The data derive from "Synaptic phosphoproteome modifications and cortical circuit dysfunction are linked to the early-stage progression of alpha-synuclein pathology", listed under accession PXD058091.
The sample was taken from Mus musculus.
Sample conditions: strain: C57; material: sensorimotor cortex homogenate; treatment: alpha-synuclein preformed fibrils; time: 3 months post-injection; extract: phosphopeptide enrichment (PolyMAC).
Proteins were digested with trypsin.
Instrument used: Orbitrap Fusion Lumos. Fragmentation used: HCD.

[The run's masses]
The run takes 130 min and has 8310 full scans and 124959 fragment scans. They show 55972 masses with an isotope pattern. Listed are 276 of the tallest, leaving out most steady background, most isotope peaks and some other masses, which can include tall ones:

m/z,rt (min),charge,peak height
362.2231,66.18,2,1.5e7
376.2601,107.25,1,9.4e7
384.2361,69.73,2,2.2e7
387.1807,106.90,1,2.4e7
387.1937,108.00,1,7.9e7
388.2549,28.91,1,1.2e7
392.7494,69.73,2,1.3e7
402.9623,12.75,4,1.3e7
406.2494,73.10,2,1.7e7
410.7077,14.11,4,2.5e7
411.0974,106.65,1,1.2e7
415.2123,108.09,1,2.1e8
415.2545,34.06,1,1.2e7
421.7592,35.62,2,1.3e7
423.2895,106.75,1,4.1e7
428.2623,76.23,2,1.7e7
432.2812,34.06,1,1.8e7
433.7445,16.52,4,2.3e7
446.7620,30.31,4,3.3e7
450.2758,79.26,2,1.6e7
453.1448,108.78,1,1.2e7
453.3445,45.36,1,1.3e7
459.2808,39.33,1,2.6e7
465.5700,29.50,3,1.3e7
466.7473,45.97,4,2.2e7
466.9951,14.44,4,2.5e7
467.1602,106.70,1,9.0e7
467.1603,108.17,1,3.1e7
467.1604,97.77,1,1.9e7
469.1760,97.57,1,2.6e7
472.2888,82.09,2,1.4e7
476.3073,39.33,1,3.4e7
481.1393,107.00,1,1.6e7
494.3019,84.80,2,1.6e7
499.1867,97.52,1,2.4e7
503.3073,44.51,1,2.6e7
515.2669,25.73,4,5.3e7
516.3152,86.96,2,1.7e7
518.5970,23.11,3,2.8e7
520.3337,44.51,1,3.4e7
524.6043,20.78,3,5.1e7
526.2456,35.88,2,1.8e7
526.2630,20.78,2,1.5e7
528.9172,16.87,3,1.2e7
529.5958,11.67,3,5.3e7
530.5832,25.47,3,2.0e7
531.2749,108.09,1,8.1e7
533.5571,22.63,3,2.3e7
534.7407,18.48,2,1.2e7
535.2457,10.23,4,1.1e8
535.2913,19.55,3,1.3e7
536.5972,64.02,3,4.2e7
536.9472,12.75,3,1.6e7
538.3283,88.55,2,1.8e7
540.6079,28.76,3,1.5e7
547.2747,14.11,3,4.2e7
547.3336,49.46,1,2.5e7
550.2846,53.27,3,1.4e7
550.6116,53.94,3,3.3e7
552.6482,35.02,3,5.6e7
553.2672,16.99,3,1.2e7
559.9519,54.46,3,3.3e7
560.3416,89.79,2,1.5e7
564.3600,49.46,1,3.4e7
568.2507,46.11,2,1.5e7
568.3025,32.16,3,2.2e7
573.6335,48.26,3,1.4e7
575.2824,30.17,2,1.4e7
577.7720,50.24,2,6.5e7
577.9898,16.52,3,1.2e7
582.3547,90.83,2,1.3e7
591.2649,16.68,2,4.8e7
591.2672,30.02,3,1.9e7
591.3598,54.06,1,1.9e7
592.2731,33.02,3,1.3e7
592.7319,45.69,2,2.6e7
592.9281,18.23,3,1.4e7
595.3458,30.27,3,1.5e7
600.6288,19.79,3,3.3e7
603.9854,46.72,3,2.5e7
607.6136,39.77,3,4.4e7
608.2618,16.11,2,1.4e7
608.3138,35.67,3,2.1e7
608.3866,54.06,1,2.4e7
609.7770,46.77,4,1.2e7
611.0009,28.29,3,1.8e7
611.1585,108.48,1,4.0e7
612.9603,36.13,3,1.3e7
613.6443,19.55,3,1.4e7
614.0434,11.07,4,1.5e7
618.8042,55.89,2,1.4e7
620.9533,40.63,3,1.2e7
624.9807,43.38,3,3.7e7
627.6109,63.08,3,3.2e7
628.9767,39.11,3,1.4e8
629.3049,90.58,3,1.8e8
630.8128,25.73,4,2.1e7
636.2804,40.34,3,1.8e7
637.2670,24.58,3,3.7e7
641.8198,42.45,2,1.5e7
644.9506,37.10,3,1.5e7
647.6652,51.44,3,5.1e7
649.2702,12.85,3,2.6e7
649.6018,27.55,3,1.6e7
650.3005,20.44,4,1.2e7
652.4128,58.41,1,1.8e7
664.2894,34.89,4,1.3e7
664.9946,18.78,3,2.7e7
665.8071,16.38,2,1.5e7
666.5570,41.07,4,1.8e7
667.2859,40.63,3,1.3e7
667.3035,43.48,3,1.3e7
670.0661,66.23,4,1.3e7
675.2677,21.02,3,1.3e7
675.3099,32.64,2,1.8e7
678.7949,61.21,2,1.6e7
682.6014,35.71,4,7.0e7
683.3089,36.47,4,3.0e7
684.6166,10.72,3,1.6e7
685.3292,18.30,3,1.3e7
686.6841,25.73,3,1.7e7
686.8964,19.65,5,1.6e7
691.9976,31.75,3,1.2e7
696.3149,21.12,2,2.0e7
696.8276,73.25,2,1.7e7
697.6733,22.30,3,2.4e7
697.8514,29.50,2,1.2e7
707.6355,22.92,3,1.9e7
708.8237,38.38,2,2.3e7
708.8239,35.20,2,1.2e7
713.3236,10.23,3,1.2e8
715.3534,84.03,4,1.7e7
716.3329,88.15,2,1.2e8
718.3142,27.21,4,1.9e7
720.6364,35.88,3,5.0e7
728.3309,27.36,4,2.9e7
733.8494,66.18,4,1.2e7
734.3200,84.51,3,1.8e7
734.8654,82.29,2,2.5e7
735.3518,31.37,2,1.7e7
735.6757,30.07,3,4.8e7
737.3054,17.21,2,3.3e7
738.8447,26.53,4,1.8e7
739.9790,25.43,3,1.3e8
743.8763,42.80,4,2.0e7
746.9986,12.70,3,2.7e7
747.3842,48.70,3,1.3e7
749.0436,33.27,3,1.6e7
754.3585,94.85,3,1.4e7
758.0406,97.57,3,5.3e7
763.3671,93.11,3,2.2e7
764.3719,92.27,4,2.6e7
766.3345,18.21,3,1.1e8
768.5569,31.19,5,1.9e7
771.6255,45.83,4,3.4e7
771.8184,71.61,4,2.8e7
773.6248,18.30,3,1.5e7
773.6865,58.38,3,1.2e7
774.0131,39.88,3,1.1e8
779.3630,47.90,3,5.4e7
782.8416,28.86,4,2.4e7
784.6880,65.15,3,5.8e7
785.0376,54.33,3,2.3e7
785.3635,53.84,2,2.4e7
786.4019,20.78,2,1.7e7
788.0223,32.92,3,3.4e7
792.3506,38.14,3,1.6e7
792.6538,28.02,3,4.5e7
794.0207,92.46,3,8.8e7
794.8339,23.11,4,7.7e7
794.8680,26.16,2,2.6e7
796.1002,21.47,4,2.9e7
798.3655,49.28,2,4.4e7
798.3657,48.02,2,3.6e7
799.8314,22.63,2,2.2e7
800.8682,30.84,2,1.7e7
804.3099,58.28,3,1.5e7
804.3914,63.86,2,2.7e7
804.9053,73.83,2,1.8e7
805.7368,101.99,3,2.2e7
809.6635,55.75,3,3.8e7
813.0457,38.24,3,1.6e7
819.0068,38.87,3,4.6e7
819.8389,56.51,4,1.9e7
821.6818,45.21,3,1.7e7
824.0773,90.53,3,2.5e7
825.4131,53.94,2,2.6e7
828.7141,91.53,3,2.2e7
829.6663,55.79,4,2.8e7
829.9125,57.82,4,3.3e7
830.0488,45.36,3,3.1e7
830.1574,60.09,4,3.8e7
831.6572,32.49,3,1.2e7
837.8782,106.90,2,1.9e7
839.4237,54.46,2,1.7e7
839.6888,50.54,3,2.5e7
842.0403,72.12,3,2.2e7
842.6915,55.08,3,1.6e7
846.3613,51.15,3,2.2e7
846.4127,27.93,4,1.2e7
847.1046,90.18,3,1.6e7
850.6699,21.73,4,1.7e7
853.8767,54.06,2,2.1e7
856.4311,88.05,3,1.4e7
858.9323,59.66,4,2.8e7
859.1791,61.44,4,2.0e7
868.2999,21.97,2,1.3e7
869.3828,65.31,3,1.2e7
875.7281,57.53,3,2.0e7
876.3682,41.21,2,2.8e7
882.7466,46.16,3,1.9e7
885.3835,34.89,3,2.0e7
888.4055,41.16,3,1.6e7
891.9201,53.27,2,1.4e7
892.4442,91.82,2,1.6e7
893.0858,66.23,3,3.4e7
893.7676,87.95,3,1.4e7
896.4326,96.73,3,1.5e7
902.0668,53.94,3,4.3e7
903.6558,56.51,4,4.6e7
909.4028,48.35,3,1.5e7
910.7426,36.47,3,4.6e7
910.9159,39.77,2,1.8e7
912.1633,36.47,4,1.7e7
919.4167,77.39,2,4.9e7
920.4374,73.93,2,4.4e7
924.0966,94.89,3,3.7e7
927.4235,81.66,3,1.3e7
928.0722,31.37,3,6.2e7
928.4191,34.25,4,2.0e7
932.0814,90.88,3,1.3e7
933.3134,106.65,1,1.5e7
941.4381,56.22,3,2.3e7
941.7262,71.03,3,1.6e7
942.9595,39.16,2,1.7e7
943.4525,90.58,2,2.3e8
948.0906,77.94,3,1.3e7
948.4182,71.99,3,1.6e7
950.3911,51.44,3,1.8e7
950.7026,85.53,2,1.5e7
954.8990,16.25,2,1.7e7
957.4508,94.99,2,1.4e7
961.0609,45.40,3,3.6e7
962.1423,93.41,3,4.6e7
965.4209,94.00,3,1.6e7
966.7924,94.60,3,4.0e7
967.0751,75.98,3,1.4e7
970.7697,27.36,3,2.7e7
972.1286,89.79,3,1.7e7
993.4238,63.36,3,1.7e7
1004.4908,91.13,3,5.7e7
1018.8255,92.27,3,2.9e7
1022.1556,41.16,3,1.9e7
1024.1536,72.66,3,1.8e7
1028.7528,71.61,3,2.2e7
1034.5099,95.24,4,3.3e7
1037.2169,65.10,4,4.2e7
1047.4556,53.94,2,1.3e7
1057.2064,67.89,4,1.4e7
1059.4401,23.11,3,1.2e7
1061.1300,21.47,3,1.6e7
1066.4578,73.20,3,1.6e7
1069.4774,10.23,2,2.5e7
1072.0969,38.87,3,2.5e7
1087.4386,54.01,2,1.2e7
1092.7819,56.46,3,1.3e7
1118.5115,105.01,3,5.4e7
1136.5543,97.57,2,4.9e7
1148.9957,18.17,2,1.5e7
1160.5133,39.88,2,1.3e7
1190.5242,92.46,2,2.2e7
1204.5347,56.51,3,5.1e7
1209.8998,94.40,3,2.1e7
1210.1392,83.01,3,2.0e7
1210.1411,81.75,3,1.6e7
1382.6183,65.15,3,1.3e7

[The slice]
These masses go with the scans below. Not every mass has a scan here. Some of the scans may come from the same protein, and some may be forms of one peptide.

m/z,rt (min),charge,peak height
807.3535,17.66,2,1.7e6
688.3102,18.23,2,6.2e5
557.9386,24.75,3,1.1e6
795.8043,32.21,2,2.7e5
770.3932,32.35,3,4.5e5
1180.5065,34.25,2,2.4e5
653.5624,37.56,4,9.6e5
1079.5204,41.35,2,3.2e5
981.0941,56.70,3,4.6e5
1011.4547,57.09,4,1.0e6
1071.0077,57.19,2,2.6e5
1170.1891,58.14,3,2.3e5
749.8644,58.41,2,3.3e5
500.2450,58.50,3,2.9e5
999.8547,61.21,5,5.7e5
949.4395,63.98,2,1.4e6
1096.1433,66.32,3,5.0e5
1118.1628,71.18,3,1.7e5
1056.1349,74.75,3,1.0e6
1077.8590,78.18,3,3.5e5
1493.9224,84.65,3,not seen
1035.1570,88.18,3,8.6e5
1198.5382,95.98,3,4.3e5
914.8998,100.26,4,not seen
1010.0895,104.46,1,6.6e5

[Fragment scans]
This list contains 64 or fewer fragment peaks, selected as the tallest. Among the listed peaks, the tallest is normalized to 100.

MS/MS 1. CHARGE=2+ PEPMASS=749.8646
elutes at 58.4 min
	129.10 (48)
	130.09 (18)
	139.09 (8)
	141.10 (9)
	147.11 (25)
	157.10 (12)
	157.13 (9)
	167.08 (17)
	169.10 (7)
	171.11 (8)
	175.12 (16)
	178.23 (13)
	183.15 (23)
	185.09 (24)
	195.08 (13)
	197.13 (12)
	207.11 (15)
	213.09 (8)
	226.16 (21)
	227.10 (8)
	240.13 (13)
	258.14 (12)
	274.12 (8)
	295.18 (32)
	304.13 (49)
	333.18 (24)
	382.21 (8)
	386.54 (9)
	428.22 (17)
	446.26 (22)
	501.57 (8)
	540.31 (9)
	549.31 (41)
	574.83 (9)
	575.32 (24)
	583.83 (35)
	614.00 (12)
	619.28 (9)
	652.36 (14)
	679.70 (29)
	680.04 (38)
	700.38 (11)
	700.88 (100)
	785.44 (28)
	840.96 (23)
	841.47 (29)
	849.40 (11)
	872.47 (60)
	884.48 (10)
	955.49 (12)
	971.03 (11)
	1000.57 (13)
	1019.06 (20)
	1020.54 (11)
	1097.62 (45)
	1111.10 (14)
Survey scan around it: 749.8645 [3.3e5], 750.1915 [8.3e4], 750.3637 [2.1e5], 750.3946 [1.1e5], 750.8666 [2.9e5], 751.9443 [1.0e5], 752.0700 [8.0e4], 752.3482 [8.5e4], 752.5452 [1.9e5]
Assigned peaks: y1 +K at 147.11; y3 +GE at 333.18; y4 +L at 446.26; y7 +PLE at 785.44; y8 +S at 872.47; y9 +K at 1000.57; y10 +P at 1097.62; y10^2+ at 549.31; y1-H2O at 129.10; y1-NH3 at 130.09; y2-H2O at 258.14; y8-NH3^2+ at 428.22; y10-H2O^2+ at 540.31; y11-H3PO4^2+ at 583.83; b3-H3PO4 at 304.13; b9-H3PO4 at 955.49; a2 at 207.11; parent-H3PO4^2+ at 700.88; int SP-CO at 157.10; int SP-H2O at 167.08; int LG at 171.11; int SP at 185.09; int PK at 226.16
Proposed peptide: SFS[Phospho]PKSPLELGEK (secure)

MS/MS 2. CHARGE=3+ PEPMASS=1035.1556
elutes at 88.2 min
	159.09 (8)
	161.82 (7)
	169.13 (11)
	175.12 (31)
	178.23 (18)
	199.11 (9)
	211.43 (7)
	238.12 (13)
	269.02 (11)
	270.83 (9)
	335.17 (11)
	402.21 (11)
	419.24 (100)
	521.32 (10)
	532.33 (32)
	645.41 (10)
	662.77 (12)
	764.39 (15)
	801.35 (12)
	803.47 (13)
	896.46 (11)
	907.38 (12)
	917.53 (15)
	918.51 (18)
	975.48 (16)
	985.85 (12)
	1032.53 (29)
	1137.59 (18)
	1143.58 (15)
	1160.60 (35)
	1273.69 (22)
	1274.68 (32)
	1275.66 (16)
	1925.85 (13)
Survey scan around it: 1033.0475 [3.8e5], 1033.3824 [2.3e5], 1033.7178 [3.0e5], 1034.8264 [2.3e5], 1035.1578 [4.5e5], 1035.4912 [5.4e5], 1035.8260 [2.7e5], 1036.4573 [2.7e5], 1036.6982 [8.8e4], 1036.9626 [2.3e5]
Assigned peaks: y1 +R at 175.12; y3 +PF at 419.24; y4 +I at 532.33; y5 +I at 645.41; y7 +GT at 803.47; y8 +N at 917.53; y9 +D at 1032.53; y10 +Q at 1160.60; y11 +I at 1273.69; y3-NH3 at 402.21; y10-NH3 at 1143.58; b4-H2O at 335.17; b8-H3PO4 at 764.39; b10-H3PO4 at 975.48; b18-NH3 at 1925.85; int PT at 199.11
Proposed peptide: PGPTQTLS[Phospho]PNGENNNDIIQDNGTIIPFR picked at isotope +1 (uncertain); or PGPTQT[Phospho]LSPNGENNNDIIQDNGTIIPFR picked at isotope +1 (outside chance); or PGPT[Phospho]QTLSPNGENNNDIIQDNGTIIPFR picked at isotope +1 (outside chance)

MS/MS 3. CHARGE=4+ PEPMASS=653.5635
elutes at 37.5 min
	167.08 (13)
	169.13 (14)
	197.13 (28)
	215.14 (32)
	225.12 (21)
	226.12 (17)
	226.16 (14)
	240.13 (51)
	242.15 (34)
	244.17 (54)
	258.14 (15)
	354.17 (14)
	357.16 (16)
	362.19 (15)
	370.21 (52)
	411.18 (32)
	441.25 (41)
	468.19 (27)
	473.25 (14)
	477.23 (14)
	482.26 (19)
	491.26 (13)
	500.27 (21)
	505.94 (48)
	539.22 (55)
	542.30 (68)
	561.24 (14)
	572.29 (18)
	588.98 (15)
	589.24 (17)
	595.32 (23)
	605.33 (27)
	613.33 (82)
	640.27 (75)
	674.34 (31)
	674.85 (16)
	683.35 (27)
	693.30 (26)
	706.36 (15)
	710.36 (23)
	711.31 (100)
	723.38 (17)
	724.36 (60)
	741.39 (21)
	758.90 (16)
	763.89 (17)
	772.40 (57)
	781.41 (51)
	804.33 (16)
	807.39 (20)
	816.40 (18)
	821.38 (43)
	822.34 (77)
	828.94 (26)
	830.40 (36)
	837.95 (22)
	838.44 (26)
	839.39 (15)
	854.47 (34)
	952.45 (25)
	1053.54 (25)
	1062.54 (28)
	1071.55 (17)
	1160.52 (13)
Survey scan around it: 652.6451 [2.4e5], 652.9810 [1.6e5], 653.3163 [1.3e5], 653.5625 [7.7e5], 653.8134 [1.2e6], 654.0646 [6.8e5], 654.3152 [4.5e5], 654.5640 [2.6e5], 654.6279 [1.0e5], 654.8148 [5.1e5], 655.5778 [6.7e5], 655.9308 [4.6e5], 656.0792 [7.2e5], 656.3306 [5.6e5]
Assigned peaks: y2 +PK at 244.17; y4 +GS[Phospho] at 468.19; y5 +A at 539.22; y6 +T at 640.27; y7 +A at 711.31; y9 +IQ at 952.45; b4 at 500.27; b9 at 1071.55; b14^2+ at 830.40; y2-H2O at 226.16; y4-H3PO4 at 370.21; y5-H3PO4 at 441.25; y6-H3PO4 at 542.30; y7-H3PO4 at 613.33; y7-H2O at 693.30; y8-H3PO4 at 741.39; y8-NH3 at 822.34; y8-H2O^2+ at 411.18; y9-H3PO4 at 854.47; b2-H2O at 225.12; b3-H2O at 354.17; b4-H2O at 482.26; b6-H2O at 710.36; b7-NH3 at 839.39; b9-H2O at 1053.54; b12-H3PO4^2+ at 683.35; b14-H3PO4^2+ at 781.41; b14-H2O^2+ at 821.38; b15-H3PO4^2+ at 837.95; a2 at 215.14; int PV-CO at 169.13; int PV at 197.13; int PQ at 226.12; int EK-H2O at 240.13; int IQ at 242.15; int EK at 258.14; int PMQSK at 572.29; int PQS[Phospho]PV at 589.24
Proposed peptide: ELEKPMQSKPQS[Phospho]PVIQATAGS[Phospho]PK (favoured); or ELEKPMQS[Phospho]KPQSPVIQATAGS[Phospho]PK (outside chance)

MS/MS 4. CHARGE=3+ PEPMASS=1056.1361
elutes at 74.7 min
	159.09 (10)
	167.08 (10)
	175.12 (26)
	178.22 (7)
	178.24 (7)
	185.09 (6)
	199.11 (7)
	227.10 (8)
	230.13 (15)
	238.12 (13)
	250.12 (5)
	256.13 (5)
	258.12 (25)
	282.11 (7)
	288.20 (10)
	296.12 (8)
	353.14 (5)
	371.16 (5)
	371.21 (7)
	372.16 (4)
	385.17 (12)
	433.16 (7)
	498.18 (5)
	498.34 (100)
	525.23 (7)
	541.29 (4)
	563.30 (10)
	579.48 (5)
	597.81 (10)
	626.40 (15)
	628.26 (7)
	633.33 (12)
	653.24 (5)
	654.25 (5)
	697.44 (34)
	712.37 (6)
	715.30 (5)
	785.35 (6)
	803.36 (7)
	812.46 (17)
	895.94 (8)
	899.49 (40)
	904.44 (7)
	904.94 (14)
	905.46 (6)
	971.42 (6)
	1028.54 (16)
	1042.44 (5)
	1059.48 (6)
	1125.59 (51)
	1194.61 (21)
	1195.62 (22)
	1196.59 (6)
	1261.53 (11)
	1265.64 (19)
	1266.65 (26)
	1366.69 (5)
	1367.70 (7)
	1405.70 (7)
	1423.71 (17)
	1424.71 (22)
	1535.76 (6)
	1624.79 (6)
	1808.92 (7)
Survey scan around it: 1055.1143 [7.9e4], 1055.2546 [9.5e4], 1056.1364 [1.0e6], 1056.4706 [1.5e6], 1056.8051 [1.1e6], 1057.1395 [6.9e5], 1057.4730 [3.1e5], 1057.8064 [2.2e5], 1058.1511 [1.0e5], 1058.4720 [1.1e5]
Assigned peaks: y1 +R at 175.12; y2 +I at 288.20; y4 +PL at 498.34; y5 +Q at 626.40; y6 +A at 697.44; y7 +D at 812.46; y8 +S at 899.49; y9 +E at 1028.54; y10 +P at 1125.59; y10^2+ at 563.30; b2 +WA at 258.12; b3 +L at 371.21; b7 at 803.36; b10 +ANA at 1059.48; b12 +SD at 1261.53; y11-H3PO4 at 1194.61; y11-H3PO4^2+ at 597.81; y12-H3PO4 at 1265.64; y12-H3PO4^2+ at 633.33; y13-H3PO4 at 1366.69; y14-H3PO4 at 1423.71; y14-H3PO4^2+ at 712.37; y18-H3PO4^2+ at 904.44; b7-H2O at 785.35; b9-NH3 at 971.42; b10-NH3 at 1042.44; a2 at 230.13; int PS-H2O at 167.08; int PS at 185.09; int PE-CO at 199.11; int PE at 227.10; int PSA-H2O at 238.12; int PSA at 256.13; int ASDP at 371.16; int PSAE at 385.17; int STED at 433.16; int PESDAQ at 628.26; imm. W at 159.09; y11-H3PO4 isotope at 1195.62; y12-H3PO4 isotope at 1266.65; y13-H3PO4 isotope at 1367.70; y14-H3PO4 isotope at 1424.71
Proposed peptide: WALSTEDANASDPSAEGTAS[Phospho]PESDAQPLIR (secure)

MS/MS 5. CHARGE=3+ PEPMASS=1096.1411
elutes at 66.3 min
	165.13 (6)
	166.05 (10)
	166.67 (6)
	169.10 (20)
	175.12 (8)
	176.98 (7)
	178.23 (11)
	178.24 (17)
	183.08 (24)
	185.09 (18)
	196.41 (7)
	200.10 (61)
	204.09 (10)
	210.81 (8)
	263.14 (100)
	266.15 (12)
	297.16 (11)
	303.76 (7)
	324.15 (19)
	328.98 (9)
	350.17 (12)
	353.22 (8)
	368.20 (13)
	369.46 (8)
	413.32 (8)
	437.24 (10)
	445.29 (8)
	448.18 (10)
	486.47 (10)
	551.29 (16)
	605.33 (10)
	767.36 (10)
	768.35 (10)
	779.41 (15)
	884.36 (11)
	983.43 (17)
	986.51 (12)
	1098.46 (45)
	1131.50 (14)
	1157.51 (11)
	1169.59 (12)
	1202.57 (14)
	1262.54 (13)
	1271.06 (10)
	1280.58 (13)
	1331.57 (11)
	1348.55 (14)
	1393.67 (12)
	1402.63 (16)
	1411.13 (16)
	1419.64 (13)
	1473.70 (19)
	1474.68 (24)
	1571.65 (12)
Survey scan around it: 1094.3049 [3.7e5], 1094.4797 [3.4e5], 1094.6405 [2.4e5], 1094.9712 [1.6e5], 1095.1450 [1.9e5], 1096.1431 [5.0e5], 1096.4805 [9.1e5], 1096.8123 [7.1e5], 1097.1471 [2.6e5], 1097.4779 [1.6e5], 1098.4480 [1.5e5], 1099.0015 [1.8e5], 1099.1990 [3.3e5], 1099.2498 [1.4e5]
Assigned peaks: y2 +PF at 263.14; y3 +S at 350.17; y7 at 884.36; y8 +V at 983.43; b2 +AQ at 200.10; b3 +P at 297.16; b4 +A at 368.20; y9-H3PO4 at 986.51; y11-H3PO4 at 1202.57; y14-H3PO4 at 1473.70; y26-H3PO4^2+ at 1411.13; b2-NH3 at 183.08; b24-H2O^2+ at 1271.06; int PA at 169.10; int SP at 185.09; int PAP at 266.15; int PPE at 324.15; int PPEL at 437.24; int PPELN at 551.29; int PAPPEL at 605.33
Proposed peptide: AQPAPPELNSESEDYSPSSSETVRS[Phospho]PNSPF (favoured); or AQPAPPELNSESEDYSPSSSETVRSPNS[Phospho]PF (outside chance)

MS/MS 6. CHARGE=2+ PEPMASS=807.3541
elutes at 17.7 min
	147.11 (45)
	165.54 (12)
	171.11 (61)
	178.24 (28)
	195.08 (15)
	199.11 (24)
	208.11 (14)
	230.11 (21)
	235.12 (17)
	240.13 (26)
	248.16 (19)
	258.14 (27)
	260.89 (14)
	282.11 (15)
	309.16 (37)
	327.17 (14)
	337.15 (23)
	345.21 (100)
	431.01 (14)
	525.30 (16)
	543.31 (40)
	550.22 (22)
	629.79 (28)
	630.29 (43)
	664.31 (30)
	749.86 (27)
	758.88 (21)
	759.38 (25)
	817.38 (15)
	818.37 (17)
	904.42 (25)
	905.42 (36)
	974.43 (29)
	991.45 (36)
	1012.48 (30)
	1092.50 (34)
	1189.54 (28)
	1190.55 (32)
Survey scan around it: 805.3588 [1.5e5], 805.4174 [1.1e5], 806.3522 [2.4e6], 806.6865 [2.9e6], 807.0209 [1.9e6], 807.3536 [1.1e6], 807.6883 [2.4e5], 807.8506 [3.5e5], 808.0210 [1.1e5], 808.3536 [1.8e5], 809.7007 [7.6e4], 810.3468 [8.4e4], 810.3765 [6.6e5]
Assigned peaks: y1 +K at 147.11; y2 +T at 248.16; y3 +P at 345.21; y5 +PT at 543.31; y7 +C[Carbamidomethyl]N at 817.38; y8 +S at 904.42; y9 +S at 991.45; y10 +T at 1092.50; y11 +P at 1189.54; b2 +LG at 171.11; b3 +S at 258.14; y5-H2O at 525.30; y9-NH3 at 974.43; y12-H3PO4^2+ at 629.79; b3-H2O at 240.13; b4-H3PO4 at 327.17; int PT at 199.11; y11 isotope at 1190.55
Proposed peptide: LGSS[Phospho]PTSSC[Carbamidomethyl]NPTPTK (probable)

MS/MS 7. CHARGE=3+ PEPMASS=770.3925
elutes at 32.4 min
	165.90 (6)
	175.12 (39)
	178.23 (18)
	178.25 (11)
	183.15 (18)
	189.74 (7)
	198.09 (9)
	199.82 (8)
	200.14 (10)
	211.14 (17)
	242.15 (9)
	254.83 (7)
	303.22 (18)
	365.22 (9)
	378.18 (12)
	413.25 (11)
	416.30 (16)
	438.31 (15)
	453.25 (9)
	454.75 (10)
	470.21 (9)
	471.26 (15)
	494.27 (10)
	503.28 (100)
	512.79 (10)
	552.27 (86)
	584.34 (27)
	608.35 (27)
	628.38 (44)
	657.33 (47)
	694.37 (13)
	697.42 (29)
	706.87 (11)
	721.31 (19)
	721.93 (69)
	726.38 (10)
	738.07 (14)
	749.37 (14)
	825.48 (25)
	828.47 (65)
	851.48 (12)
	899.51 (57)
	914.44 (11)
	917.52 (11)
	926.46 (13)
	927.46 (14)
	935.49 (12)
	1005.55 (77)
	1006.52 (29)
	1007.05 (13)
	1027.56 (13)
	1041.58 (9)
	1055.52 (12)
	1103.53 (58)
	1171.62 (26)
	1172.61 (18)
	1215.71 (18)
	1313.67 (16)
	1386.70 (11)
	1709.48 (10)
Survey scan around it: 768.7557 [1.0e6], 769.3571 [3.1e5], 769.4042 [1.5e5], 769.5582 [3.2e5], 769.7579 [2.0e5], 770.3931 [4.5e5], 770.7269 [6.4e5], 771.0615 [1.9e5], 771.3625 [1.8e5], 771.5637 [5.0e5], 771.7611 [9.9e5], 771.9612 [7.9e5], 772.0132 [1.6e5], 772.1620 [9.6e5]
Assigned peaks: y1 +R at 175.12; y2 +K at 303.22; y3 +L at 416.30; y8 at 926.46; y20^2+ at 1055.52; b2 +KA at 200.14; b5 +AAE at 471.26; b6 +L at 584.34; b7 +L at 697.42; b8 +Q at 825.48; b8^2+ at 413.25; b16^2+ at 749.37; y5-NH3 at 628.38; y8-H3PO4 at 828.47; y9-H3PO4 at 899.51; y10-H3PO4 at 1027.56; y12-H3PO4 at 1171.62; y14-H3PO4 at 1386.70; y18-H3PO4^2+ at 935.49; y20-H3PO4^2+ at 1006.52; b5-H2O at 453.25; y8 isotope at 927.46
Proposed peptide: KAAAELLQSQGSQAGGS[Phospho]QTLKR (favoured); or KAAAELLQSQGSQAGGSQT[Phospho]LKR (outside chance)

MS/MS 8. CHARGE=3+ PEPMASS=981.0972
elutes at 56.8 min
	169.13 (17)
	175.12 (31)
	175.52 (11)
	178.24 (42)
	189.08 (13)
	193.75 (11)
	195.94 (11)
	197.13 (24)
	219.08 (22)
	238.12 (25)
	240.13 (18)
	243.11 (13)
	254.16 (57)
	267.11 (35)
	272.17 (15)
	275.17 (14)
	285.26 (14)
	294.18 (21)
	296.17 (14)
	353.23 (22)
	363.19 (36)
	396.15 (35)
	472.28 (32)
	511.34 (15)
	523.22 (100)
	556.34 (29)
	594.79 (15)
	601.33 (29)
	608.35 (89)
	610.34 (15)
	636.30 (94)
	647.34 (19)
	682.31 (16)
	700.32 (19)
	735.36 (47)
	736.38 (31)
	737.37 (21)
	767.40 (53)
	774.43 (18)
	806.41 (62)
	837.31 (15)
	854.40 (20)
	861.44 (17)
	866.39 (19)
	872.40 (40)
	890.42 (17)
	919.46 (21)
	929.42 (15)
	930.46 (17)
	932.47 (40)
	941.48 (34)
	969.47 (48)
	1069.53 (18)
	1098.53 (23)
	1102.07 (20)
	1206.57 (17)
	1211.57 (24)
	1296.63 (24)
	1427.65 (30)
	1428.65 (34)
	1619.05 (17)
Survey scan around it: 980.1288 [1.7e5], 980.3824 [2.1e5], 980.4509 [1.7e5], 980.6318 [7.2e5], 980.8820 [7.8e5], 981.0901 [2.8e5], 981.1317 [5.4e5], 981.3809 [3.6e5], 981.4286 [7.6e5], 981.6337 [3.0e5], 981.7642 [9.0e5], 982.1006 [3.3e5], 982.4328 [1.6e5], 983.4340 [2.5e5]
Assigned peaks: y3 +SEK at 363.19; y4 +C[Carbamidomethyl] at 523.22; y5 +I at 636.30; y6 +V at 735.36; y7 +A at 806.41; y8 +Y at 969.47; y10 +NQ at 1211.57; y12 +SE at 1427.65; b2 +RP at 254.16; b3 +V at 353.23; b8 at 890.42; b6-H3PO4 at 608.35; b8-H2O at 872.40; y12 isotope at 1428.65
Proposed peptide: RPVSVS[Phospho]PSSS[Phospho]QEISENQYAVIC[Carbamidomethyl]SEK (outside chance); or RPVSVS[Phospho]PSS[Phospho]SQEISENQYAVIC[Carbamidomethyl]SEK (outside chance); or RPVSVS[Phospho]PS[Phospho]SSQEISENQYAVIC[Carbamidomethyl]SEK (outside chance)

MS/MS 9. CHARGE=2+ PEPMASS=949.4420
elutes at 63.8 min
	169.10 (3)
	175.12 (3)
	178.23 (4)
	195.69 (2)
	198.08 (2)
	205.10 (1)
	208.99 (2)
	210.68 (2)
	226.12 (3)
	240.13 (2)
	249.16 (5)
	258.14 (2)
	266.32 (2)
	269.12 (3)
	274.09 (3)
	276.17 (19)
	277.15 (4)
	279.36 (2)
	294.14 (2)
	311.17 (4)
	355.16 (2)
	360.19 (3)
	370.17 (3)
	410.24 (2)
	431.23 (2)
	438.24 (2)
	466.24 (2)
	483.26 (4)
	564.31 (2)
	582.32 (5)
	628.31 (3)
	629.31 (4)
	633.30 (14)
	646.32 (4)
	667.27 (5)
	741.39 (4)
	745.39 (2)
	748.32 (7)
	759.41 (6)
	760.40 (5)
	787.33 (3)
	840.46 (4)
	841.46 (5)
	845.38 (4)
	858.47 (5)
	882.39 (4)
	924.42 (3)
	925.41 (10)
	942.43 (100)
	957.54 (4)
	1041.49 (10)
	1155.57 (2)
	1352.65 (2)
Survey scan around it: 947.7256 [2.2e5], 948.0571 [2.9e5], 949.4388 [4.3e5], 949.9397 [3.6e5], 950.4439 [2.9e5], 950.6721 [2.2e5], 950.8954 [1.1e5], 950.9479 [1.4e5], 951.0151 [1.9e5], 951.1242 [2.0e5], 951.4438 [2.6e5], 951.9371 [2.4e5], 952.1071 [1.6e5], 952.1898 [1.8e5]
Assigned peaks: y1 +R at 175.12; y2 +T at 276.17; y5 +NQD at 633.30; y6 +D at 748.32; y7 +P at 845.38; y8 +P at 942.43; y9 +V at 1041.49; b2 +YL at 277.15; y8-H2O at 924.42; y12-NH3 at 1352.65; b3-H3PO4 at 360.19; b4-H3PO4 at 431.23; b6-H3PO4 at 646.32; b7-H3PO4 at 759.41; b8-H3PO4 at 858.47; a2 at 249.16; int PPDNQD at 667.27
Proposed peptide: YLT[Phospho]ASQLVPPDNQDTR (favoured); or YLTAS[Phospho]QLVPPDNQDTR (outside chance)

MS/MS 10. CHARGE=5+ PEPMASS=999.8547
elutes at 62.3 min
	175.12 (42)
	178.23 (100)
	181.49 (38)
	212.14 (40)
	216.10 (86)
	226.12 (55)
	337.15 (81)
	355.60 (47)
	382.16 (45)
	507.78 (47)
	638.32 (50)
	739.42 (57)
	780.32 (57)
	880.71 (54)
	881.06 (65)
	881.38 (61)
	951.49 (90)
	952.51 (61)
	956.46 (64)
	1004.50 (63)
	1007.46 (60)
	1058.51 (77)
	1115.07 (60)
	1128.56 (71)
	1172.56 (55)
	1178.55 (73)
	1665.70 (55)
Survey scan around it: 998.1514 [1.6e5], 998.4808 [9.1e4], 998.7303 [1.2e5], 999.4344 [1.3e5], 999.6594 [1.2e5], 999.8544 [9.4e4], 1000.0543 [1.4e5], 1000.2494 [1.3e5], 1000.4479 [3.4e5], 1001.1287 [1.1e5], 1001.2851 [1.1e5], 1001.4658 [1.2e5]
Assigned peaks: none made
Proposed peptide: not identified

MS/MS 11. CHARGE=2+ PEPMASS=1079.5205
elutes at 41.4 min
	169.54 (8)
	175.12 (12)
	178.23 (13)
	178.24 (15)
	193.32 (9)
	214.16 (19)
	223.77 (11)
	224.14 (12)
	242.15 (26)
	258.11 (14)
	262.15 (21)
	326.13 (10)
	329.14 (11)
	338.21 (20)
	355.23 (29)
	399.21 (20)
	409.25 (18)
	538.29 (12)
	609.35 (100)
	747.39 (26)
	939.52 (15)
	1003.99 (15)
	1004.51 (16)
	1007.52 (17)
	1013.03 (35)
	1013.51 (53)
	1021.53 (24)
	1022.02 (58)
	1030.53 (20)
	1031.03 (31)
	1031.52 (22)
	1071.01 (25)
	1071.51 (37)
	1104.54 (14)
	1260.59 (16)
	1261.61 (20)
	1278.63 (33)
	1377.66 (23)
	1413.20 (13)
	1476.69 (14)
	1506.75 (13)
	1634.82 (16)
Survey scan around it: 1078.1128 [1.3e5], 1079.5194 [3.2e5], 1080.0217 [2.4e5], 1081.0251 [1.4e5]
Assigned peaks: y1 +R at 175.12; y2 +S at 262.15; y3 +H at 399.21; y5 +PL at 609.35; b2 +QL at 242.15; b3 +L at 355.23; b2-H2O at 224.14; b3-NH3 at 338.21; b4-NH3 at 409.25; b5-NH3 at 538.29; b12-NH3 at 1278.63; a2 at 214.16; parent-H3PO4^2+ at 1030.53; parent-NH3^2+ at 1071.01; int EQ at 258.11; int AEQ at 329.14; parent-H3PO4^2+ isotope at 1031.03; parent-NH3^2+ isotope at 1071.51
Proposed peptide: QLLAEQVSSHTTSS[Phospho]PLHSR (favoured); or QLLAEQVSSHTTS[Phospho]SPLHSR (outside chance)

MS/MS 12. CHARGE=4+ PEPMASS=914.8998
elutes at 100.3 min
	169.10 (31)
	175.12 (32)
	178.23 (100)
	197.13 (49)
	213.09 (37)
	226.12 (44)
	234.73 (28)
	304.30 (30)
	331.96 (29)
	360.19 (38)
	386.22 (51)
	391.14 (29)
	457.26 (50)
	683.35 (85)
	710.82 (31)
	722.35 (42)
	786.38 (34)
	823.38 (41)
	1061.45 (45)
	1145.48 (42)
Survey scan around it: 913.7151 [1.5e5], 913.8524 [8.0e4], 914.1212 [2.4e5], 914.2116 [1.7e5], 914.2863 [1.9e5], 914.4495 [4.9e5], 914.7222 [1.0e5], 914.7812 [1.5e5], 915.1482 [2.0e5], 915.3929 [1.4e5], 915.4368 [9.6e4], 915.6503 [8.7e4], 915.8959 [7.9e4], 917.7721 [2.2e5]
Assigned peaks: y1 +R at 175.12; y3 +PN at 386.22; y4 +A at 457.26; y6 +PE at 683.35; b6 at 722.35; b7 +T at 823.38; b2-H2O at 197.13; b3-H2O at 360.19; int AP at 169.10
Proposed peptide: LTYSQETC[Carbamidomethyl]ENLQEMLGELFT[Phospho]PVET[Phospho]PEAPNR (outside chance); or LT[Phospho]YSQETC[Carbamidomethyl]ENLQEMLGELFT[Phospho]PVETPEAPNR (outside chance); or LT[Phospho]YSQETC[Carbamidomethyl]ENLQEMLGELFTPVET[Phospho]PEAPNR (outside chance)

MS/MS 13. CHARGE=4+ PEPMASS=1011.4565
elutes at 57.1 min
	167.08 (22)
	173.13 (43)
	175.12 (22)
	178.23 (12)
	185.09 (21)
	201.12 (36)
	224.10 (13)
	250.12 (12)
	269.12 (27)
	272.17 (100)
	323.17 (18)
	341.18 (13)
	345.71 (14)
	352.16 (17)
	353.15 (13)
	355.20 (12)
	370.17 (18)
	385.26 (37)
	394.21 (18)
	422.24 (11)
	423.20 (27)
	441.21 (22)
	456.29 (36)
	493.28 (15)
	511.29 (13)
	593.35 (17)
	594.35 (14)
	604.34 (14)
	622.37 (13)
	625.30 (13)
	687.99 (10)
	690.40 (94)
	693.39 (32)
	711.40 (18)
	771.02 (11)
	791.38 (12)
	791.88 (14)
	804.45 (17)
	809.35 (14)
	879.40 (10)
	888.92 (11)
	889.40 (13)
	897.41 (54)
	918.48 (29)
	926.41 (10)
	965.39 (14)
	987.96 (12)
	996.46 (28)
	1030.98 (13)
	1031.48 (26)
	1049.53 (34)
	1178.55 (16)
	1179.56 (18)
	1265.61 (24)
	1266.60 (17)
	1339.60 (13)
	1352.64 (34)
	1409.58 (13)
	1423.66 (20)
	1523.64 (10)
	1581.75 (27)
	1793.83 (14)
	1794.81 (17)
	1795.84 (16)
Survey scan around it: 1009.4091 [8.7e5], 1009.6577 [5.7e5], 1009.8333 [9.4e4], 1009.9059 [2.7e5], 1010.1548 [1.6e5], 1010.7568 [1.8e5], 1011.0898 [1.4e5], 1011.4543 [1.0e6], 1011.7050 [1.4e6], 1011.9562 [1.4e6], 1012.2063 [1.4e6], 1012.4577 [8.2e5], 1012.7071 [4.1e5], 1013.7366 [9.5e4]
Assigned peaks: y1 +R at 175.12; y2 +P at 272.17; y3 +I at 385.26; y4 +A at 456.29; y5 +H at 593.35; y6 +P at 690.40; y6^2+ at 345.71; y7 +N at 804.45; y8 +N at 918.48; y9 +M at 1049.53; y11 +SE at 1265.61; y12 +S at 1352.64; y13 +A at 1423.66; y15 +GT at 1581.75; y15^2+ at 791.38; y17 +PD at 1793.83; y17^2+ at 897.41; y19^2+ +PT at 996.46; b2 +TV at 201.12; b8 at 711.40; y7-NH3^2+ at 394.21; y19-NH3^2+ at 987.96; y20-H3PO4^2+ at 1030.98; y29-H2O^2+ at 1523.64; y36-H3PO4^2+ at 1794.81; b8-H2O at 693.39; a2 at 173.13; int PS-H2O at 167.08; int PS at 185.09; int PGN at 269.12; int VGPS at 341.18; int PSVA at 355.20; int PGNT at 370.17; int PGNTA at 441.21; y15^2+ isotope at 791.88; y20-H3PO4^2+ isotope at 1031.48
Proposed peptide: TVVGPSVAPGNTAPS[Phospho]PSSPTS[Phospho]PTPDGTASSEMNNPHAIPR (outside chance); or TVVGPSVAPGNTAPSPSS[Phospho]PTS[Phospho]PTPDGTASSEMNNPHAIPR (outside chance); or TVVGPSVAPGNT[Phospho]APSPSSPTS[Phospho]PTPDGTASSEMNNPHAIPR (outside chance); or TVVGPSVAPGNTAPS[Phospho]PSS[Phospho]PTSPTPDGTASSEMNNPHAIPR (outside chance)

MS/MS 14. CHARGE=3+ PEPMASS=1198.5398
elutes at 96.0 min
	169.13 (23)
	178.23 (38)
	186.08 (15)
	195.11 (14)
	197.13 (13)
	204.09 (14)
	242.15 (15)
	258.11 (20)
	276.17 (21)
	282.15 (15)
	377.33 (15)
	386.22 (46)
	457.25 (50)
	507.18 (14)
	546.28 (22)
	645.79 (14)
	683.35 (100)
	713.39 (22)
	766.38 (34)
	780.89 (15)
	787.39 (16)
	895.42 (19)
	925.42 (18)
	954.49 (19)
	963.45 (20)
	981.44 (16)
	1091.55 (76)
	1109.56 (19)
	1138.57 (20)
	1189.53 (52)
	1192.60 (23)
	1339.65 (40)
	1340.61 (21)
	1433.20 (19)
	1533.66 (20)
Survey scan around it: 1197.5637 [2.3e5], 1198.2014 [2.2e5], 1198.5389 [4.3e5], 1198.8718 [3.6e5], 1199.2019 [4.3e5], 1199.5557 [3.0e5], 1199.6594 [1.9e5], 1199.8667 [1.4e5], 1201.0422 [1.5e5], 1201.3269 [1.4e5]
Assigned peaks: y3 +PNR at 386.22; y4 +A at 457.25; y6 +PE at 683.35; y10 at 1189.53; y11^2+ +T at 645.79; y7-H3PO4 at 766.38; y8-H3PO4 at 895.42; y10-H3PO4 at 1091.55; y10-H3PO4^2+ at 546.28; y11-H3PO4 at 1192.60; b2-H2O at 197.13; int QE at 258.11
Proposed peptide: LTYSQETC[Carbamidomethyl]ENLQEM[Oxidation]LGELFTPVET[Phospho]PEAPNR picked at isotope +1 (probable)

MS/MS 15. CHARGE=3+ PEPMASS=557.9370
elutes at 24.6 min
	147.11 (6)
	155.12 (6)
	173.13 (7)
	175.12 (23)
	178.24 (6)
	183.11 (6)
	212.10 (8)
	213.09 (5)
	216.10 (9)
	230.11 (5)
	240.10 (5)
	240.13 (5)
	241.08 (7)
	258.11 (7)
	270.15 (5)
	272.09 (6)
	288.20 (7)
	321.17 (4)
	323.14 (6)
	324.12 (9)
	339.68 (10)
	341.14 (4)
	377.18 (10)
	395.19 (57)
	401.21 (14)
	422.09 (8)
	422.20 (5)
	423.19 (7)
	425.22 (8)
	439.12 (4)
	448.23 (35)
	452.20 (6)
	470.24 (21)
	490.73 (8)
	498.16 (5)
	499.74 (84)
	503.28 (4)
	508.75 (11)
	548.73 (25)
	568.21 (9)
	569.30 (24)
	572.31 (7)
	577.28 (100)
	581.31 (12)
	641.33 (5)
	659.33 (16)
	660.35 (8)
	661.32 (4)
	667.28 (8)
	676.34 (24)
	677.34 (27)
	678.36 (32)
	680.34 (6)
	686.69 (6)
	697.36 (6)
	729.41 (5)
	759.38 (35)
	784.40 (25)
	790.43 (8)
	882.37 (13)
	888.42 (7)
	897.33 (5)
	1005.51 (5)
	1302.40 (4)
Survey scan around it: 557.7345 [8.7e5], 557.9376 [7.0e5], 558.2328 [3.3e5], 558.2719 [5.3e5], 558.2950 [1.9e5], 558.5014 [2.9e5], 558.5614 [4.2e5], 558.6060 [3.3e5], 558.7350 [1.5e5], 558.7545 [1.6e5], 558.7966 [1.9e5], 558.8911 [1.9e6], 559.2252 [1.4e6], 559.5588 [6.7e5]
Assigned peaks: y1 +R at 175.12; y3 +PE at 401.21; y4 +S[Phospho] at 568.21; y5 +V at 667.28; y7 +SQ at 882.37; b5 at 503.28; b7 +SS at 677.34; b8 +I at 790.43; b10 +SQ at 1005.51; y4-H3PO4 at 470.24; y5-H3PO4 at 569.30; y6-H3PO4 at 697.36; y7-H3PO4 at 784.40; b6-H2O at 572.31; b7-H2O at 659.33
Proposed peptide: KTSSVSSISQVS[Phospho]PER (secure)

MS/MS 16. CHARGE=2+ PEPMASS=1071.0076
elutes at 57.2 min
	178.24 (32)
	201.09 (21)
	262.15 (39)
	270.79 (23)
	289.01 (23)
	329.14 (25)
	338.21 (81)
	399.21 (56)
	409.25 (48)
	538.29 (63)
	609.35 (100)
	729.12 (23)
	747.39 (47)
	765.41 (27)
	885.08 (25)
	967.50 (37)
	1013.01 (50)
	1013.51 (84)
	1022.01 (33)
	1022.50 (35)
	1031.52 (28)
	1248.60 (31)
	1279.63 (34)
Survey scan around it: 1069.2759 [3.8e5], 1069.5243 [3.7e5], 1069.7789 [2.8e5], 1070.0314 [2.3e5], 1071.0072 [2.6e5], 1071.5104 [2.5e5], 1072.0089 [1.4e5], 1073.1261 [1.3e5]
Assigned peaks: y2 +SR at 262.15; y3 +H at 399.21; y5 +PL at 609.35; b3 +[Gln->pyro-Glu]-QLL at 338.21; b4 +A at 409.25; b5 +E at 538.29; y9-H3PO4 at 967.50; parent-H3PO4^2+ at 1022.01; int AE at 201.09; int AEQ at 329.14
Proposed peptide: [Gln->pyro-Glu]-QLLAEQVSSHTTSS[Phospho]PLHSR (favoured); or [Gln->pyro-Glu]-QLLAEQVSSHTTS[Phospho]SPLHSR (outside chance); or [Gln->pyro-Glu]-QLLAEQVSSHTT[Phospho]SSPLHSR (outside chance)

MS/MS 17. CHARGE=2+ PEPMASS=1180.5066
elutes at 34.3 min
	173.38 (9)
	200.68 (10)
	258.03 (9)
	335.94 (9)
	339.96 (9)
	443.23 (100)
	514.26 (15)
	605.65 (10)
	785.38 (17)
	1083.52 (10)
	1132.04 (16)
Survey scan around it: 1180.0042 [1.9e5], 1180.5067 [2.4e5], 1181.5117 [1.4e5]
Assigned peaks: y6 at 443.23; y7 +A at 514.26; y10 +PSS at 785.38
Proposed peptide: SES[Phospho]PTC[Carbamidomethyl]KSC[Carbamidomethyl]KSELPSSAPGGGGV picked at isotope +1 (outside chance); or SESPTC[Carbamidomethyl]KSC[Carbamidomethyl]KS[Phospho]ELPSSAPGGGGV picked at isotope +1 (outside chance); or S[Phospho]ESPTC[Carbamidomethyl]KSC[Carbamidomethyl]KSELPSSAPGGGGV picked at isotope +1 (outside chance); or SESPTC[Carbamidomethyl]KS[Phospho]C[Carbamidomethyl]KSELPSSAPGGGGV picked at isotope +1 (outside chance)

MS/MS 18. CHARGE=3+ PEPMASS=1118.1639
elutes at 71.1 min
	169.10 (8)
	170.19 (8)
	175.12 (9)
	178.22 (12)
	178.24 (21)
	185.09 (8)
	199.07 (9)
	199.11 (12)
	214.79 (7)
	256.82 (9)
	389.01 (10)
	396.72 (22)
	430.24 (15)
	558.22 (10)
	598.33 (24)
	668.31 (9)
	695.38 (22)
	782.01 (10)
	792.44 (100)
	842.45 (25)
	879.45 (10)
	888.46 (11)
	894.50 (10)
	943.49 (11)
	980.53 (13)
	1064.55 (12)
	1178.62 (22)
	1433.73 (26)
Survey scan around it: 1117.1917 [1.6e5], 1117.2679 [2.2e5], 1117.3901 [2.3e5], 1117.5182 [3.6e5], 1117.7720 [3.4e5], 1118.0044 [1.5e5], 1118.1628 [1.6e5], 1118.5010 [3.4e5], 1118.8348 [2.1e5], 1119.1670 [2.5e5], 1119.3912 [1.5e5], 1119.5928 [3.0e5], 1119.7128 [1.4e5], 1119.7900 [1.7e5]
Assigned peaks: y1 +R at 175.12; y4 +PAS at 430.24; y6 +PA at 598.33; y7 +P at 695.38; y8 +P at 792.44; y8^2+ at 396.72; y10 +ST at 980.53; y12 +PT at 1178.62; y15 +PAS at 1433.73; y11-NH3 at 1064.55; int PA at 169.10; int TP at 199.11
Proposed peptide: GTT[Phospho]PSDLTPDDS[Phospho]PLQSFPASPTSTPPPAPASR (outside chance); or GTTPSDLT[Phospho]PDDS[Phospho]PLQSFPASPTSTPPPAPASR (outside chance); or GTT[Phospho]PSDLT[Phospho]PDDSPLQSFPASPTSTPPPAPASR (outside chance); or GTTPS[Phospho]DLTPDDS[Phospho]PLQSFPASPTSTPPPAPASR (outside chance)

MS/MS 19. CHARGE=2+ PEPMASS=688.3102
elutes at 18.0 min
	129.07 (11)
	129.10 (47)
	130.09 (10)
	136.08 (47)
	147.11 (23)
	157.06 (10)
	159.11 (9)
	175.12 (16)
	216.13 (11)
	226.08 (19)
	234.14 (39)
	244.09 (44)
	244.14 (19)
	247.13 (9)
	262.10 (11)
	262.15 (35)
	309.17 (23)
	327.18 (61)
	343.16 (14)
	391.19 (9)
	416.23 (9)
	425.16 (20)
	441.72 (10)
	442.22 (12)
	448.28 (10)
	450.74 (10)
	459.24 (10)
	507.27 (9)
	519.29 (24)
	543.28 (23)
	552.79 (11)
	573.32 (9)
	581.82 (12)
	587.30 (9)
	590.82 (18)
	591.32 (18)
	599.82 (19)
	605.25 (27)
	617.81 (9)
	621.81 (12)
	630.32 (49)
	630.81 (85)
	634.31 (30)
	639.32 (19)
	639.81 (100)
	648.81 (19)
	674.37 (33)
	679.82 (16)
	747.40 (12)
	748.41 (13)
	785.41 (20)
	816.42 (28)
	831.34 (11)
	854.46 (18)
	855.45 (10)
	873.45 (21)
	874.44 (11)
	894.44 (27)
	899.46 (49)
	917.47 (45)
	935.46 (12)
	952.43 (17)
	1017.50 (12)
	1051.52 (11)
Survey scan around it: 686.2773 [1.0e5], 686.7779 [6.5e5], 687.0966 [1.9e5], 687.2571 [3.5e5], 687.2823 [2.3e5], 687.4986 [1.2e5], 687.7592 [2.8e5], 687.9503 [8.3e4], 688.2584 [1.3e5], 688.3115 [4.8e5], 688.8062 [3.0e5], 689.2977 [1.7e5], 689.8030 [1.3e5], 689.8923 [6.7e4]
Assigned peaks: y1 +R at 175.12; y2 +S at 262.15; y3 +E at 391.19; y4 +K at 519.29; y5 +D at 634.31; y6 +I at 747.40; b3 +SSS at 262.10; y2-H2O at 244.14; y7-H3PO4 at 816.42; y8-H3PO4 at 917.47; y8-H3PO4^2+ at 459.24; b2-H2O at 157.06; b3-H2O at 244.09; b4-H2O at 343.16; parent-H3PO4^2+ at 639.32
Proposed peptide: SSSVTS[Phospho]IDKESR (probable)

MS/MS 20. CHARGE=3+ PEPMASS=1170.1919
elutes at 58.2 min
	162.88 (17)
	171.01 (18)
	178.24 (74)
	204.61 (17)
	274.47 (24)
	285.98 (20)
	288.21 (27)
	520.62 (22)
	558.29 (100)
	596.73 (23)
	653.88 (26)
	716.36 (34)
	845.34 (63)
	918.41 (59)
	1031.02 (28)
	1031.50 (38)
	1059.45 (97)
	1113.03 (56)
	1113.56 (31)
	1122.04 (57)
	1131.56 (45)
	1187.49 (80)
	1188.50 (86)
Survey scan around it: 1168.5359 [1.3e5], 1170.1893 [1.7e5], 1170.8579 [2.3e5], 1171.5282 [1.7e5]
Assigned peaks: y5 at 558.29; y7 +GT at 716.36; y9 +SD at 918.41; y10 +I at 1031.50; b7 at 845.34; b9 +VD at 1059.45; b10 +Q at 1187.49; y11-NH3 at 1113.56; b10 isotope at 1188.50
Proposed peptide: REESPMDVDQPS[Phospho]PSAQDTQSIVISDGTPQGEK (outside chance); or REESPMDVDQPSPSAQDTQS[Phospho]IVISDGTPQGEK (outside chance); or REESPMDVDQPSPS[Phospho]AQDTQSIVISDGTPQGEK (outside chance)

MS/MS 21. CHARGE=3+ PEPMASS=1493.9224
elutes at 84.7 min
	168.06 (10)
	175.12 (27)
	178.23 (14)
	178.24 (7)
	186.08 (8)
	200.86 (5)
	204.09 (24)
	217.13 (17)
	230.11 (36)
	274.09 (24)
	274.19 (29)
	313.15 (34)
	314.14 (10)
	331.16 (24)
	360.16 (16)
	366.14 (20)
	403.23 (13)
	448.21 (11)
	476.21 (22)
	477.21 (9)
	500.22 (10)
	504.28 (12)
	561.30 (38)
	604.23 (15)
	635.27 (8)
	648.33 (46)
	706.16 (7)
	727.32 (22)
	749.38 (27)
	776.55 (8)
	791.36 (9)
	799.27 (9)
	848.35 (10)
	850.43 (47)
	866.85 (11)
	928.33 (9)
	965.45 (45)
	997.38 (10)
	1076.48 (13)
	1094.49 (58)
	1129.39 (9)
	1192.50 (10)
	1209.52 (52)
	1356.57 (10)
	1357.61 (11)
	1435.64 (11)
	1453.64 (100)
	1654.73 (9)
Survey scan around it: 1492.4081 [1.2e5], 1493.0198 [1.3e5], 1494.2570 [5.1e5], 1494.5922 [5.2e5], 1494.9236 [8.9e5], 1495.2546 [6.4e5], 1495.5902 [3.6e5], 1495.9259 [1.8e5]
Assigned peaks: y1 +R at 175.12; y2 +V at 274.19; y3 +E at 403.23; y4 +T at 504.28; y5 +G at 561.30; y6 +S at 648.33; y7 +T at 749.38; y8 +T at 850.43; y9 +D at 965.45; y10 +E at 1094.49; y11 +D at 1209.52; y12 +F at 1356.57; y13 +P at 1453.64; y13^2+ at 727.32; y15 +SN at 1654.73; b2 +TQ at 230.11; b3 +T at 331.16; y10-H2O at 1076.48; y11-NH3 at 1192.50; y13-H2O at 1435.64; b3-H2O at 313.15; b4-H2O at 476.21; int PFD at 360.16; int PTDW at 500.22; int PFDED at 604.23; int PFSSTD at 635.27
Proposed peptide: TQTYPTDWS[Phospho]DDESNNPFSSTDANGDSNPFDEDTTSGTEVR (outside chance); or TQTYPT[Phospho]DWSDDESNNPFSSTDANGDSNPFDEDTTSGTEVR (outside chance); or TQTYPTDWSDDES[Phospho]NNPFSSTDANGDSNPFDEDTTSGTEVR (outside chance); or TQTYPTDWSDDESNNPFSS[Phospho]TDANGDSNPFDEDTTSGTEVR (outside chance)

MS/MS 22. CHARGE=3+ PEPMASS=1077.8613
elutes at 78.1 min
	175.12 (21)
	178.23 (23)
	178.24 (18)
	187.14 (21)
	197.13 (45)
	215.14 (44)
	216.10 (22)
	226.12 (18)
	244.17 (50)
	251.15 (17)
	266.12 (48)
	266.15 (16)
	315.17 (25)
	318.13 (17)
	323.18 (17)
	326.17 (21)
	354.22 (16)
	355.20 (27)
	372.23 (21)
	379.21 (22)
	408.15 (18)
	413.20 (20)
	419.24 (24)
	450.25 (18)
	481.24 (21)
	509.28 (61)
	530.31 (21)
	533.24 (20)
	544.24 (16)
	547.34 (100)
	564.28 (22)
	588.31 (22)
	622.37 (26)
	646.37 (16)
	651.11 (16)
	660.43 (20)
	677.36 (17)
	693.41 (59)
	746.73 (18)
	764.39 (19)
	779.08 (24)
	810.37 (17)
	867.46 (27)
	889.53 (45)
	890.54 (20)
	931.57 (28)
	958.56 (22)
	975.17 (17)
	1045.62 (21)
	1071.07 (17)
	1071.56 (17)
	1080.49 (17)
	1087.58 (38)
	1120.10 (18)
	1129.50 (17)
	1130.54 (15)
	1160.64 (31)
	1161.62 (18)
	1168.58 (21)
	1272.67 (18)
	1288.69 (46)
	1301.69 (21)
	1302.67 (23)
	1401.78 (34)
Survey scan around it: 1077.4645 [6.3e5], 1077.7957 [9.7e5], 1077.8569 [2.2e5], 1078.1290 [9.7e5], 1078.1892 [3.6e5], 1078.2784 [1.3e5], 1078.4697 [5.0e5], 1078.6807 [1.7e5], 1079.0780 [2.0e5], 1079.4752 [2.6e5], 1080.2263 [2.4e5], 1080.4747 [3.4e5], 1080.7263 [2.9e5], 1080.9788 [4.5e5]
Assigned peaks: y4 at 547.34; y5 +I at 660.43; y8 +GTI at 931.57; y9 +N at 1045.62; y10 +D at 1160.64; y11 +Q at 1288.69; y12 +I at 1401.78; b5 at 481.24; y4-NH3 at 530.31; b6-H2O at 564.28; b7-H2O at 677.36; b8-H3PO4 at 764.39
Proposed peptide: PGPTQTLS[Phospho]PNGENNNDIIQDNGTIIPFRK picked at isotope +1 (favoured); or PGPTQT[Phospho]LSPNGENNNDIIQDNGTIIPFRK picked at isotope +1 (outside chance)

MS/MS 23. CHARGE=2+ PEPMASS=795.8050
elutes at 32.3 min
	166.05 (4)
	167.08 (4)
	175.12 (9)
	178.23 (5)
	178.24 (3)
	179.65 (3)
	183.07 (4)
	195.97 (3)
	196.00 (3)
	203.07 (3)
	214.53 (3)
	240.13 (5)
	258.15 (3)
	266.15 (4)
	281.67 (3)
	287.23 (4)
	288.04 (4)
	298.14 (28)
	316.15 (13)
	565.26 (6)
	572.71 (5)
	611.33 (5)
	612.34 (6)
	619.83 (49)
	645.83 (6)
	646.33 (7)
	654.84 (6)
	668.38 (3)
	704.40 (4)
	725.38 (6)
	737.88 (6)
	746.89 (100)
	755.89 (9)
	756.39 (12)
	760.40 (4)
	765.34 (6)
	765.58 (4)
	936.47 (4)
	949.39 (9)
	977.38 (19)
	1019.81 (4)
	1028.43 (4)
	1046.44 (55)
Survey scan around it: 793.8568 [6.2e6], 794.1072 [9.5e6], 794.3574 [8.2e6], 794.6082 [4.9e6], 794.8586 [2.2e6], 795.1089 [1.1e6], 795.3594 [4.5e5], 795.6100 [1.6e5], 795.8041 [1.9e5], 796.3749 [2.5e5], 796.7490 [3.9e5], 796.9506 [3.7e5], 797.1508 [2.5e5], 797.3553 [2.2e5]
Assigned peaks: y1 +R at 175.12; y5 at 565.26; y7 +EA at 765.34; y10^2+ +PS[Phospho]D at 572.71; b2 +DS at 203.07; b3 +L at 316.15; y9-H3PO4 at 949.39; y10-H3PO4 at 1046.44; b3-H2O at 298.14
Proposed peptide: DSLMPS[Phospho]DEASESSR (secure)

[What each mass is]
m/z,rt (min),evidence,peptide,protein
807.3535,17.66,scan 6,LGSS[Phospho]PTSSC[Carbamidomethyl]NPTPTK,Specc1
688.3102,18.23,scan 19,SSSVTS[Phospho]IDKESR,Stxbp5
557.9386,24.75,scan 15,KTSSVSSISQVS[Phospho]PER,Pi4ka
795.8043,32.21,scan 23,DSLMPS[Phospho]DEASESSR,Cacnb3
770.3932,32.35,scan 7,KAAAELLQSQGSQAGGS[Phospho]QTLKR (site uncertain),Septin6
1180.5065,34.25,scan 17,SES[Phospho]PTC[Carbamidomethyl]KSC[Carbamidomethyl]KSELPSSAPGGGGV picked at isotope +1 (only a guess),"Fxyd7, if the peptide is right"
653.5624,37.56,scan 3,ELEKPMQSKPQS[Phospho]PVIQATAGS[Phospho]PK (site uncertain),Arfgef2
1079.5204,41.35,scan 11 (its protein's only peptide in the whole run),QLLAEQVSSHTTSS[Phospho]PLHSR (uncertain),"Stx16, if the peptide is right (rests on one peptide)"
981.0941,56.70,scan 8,RPVSVS[Phospho]PSSS[Phospho]QEISENQYAVIC[Carbamidomethyl]SEK (site uncertain),Stxbp5
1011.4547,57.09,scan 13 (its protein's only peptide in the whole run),TVVGPSVAPGNTAPS[Phospho]PSSPTS[Phospho]PTPDGTASSEMNNPHAIPR (only a guess),"Numb, if the peptide is right (rests on one peptide)"
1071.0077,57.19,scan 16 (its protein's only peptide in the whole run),[Gln->pyro-Glu]-QLLAEQVSSHTTSS[Phospho]PLHSR (site uncertain),Stx16 (rests on one peptide)
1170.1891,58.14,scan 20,REESPMDVDQPS[Phospho]PSAQDTQSIVISDGTPQGEK (only a guess),"Huwe1, if the peptide is right"
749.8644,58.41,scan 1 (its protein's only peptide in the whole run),SFS[Phospho]PKSPLELGEK,Nab2 (rests on one peptide)
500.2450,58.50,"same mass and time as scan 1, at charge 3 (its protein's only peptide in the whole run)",SFS[Phospho]PKSPLELGEK,Nab2 (rests on one peptide)
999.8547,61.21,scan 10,unassigned,-
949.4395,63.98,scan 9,YLT[Phospho]ASQLVPPDNQDTR (site uncertain),Pi4ka
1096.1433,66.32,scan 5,AQPAPPELNSESEDYSPSSSETVRS[Phospho]PNSPF (site uncertain),Dclk1
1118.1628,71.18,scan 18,GTT[Phospho]PSDLTPDDS[Phospho]PLQSFPASPTSTPPPAPASR (only a guess),"Jph3, if the peptide is right"
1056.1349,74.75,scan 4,WALSTEDANASDPSAEGTAS[Phospho]PESDAQPLIR,Specc1
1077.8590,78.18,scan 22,PGPTQTLS[Phospho]PNGENNNDIIQDNGTIIPFRK picked at isotope +1 (site uncertain),Mapre2
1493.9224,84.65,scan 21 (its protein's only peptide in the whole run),TQTYPTDWS[Phospho]DDESNNPFSSTDANGDSNPFDEDTTSGTEVR (only a guess),"Pacsin2, if the peptide is right (rests on one peptide)"
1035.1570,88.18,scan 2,PGPTQTLS[Phospho]PNGENNNDIIQDNGTIIPFR picked at isotope +1 (uncertain),"Mapre2, if the peptide is right"
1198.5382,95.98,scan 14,LTYSQETC[Carbamidomethyl]ENLQEM[Oxidation]LGELFTPVET[Phospho]PEAPNR picked at isotope +1,Stxbp5
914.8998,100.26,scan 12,LTYSQETC[Carbamidomethyl]ENLQEMLGELFT[Phospho]PVET[Phospho]PEAPNR (only a guess),"Stxbp5, if the peptide is right"
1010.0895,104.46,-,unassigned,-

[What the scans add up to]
- Scans 4 and 6: 2 peptides of Cytospin-B (Specc1, Q5SXY1). These scans cover residues 130-144 and 197-226 of its 1067 residues.
- Scans 8, 14 and 19: 3 peptides of Syntaxin-binding protein 5 (Stxbp5, Q8K400). These scans cover residues 781-792, 898-922 and 1017-1046 of its 1152 residues. Scan 12 may belong here too.
- Scans 9 and 15: 2 peptides of Phosphatidylinositol 4-kinase alpha (Pi4ka, E9Q3L2). These scans cover residues 257-271 and 1423-1438 of its 2105 residues.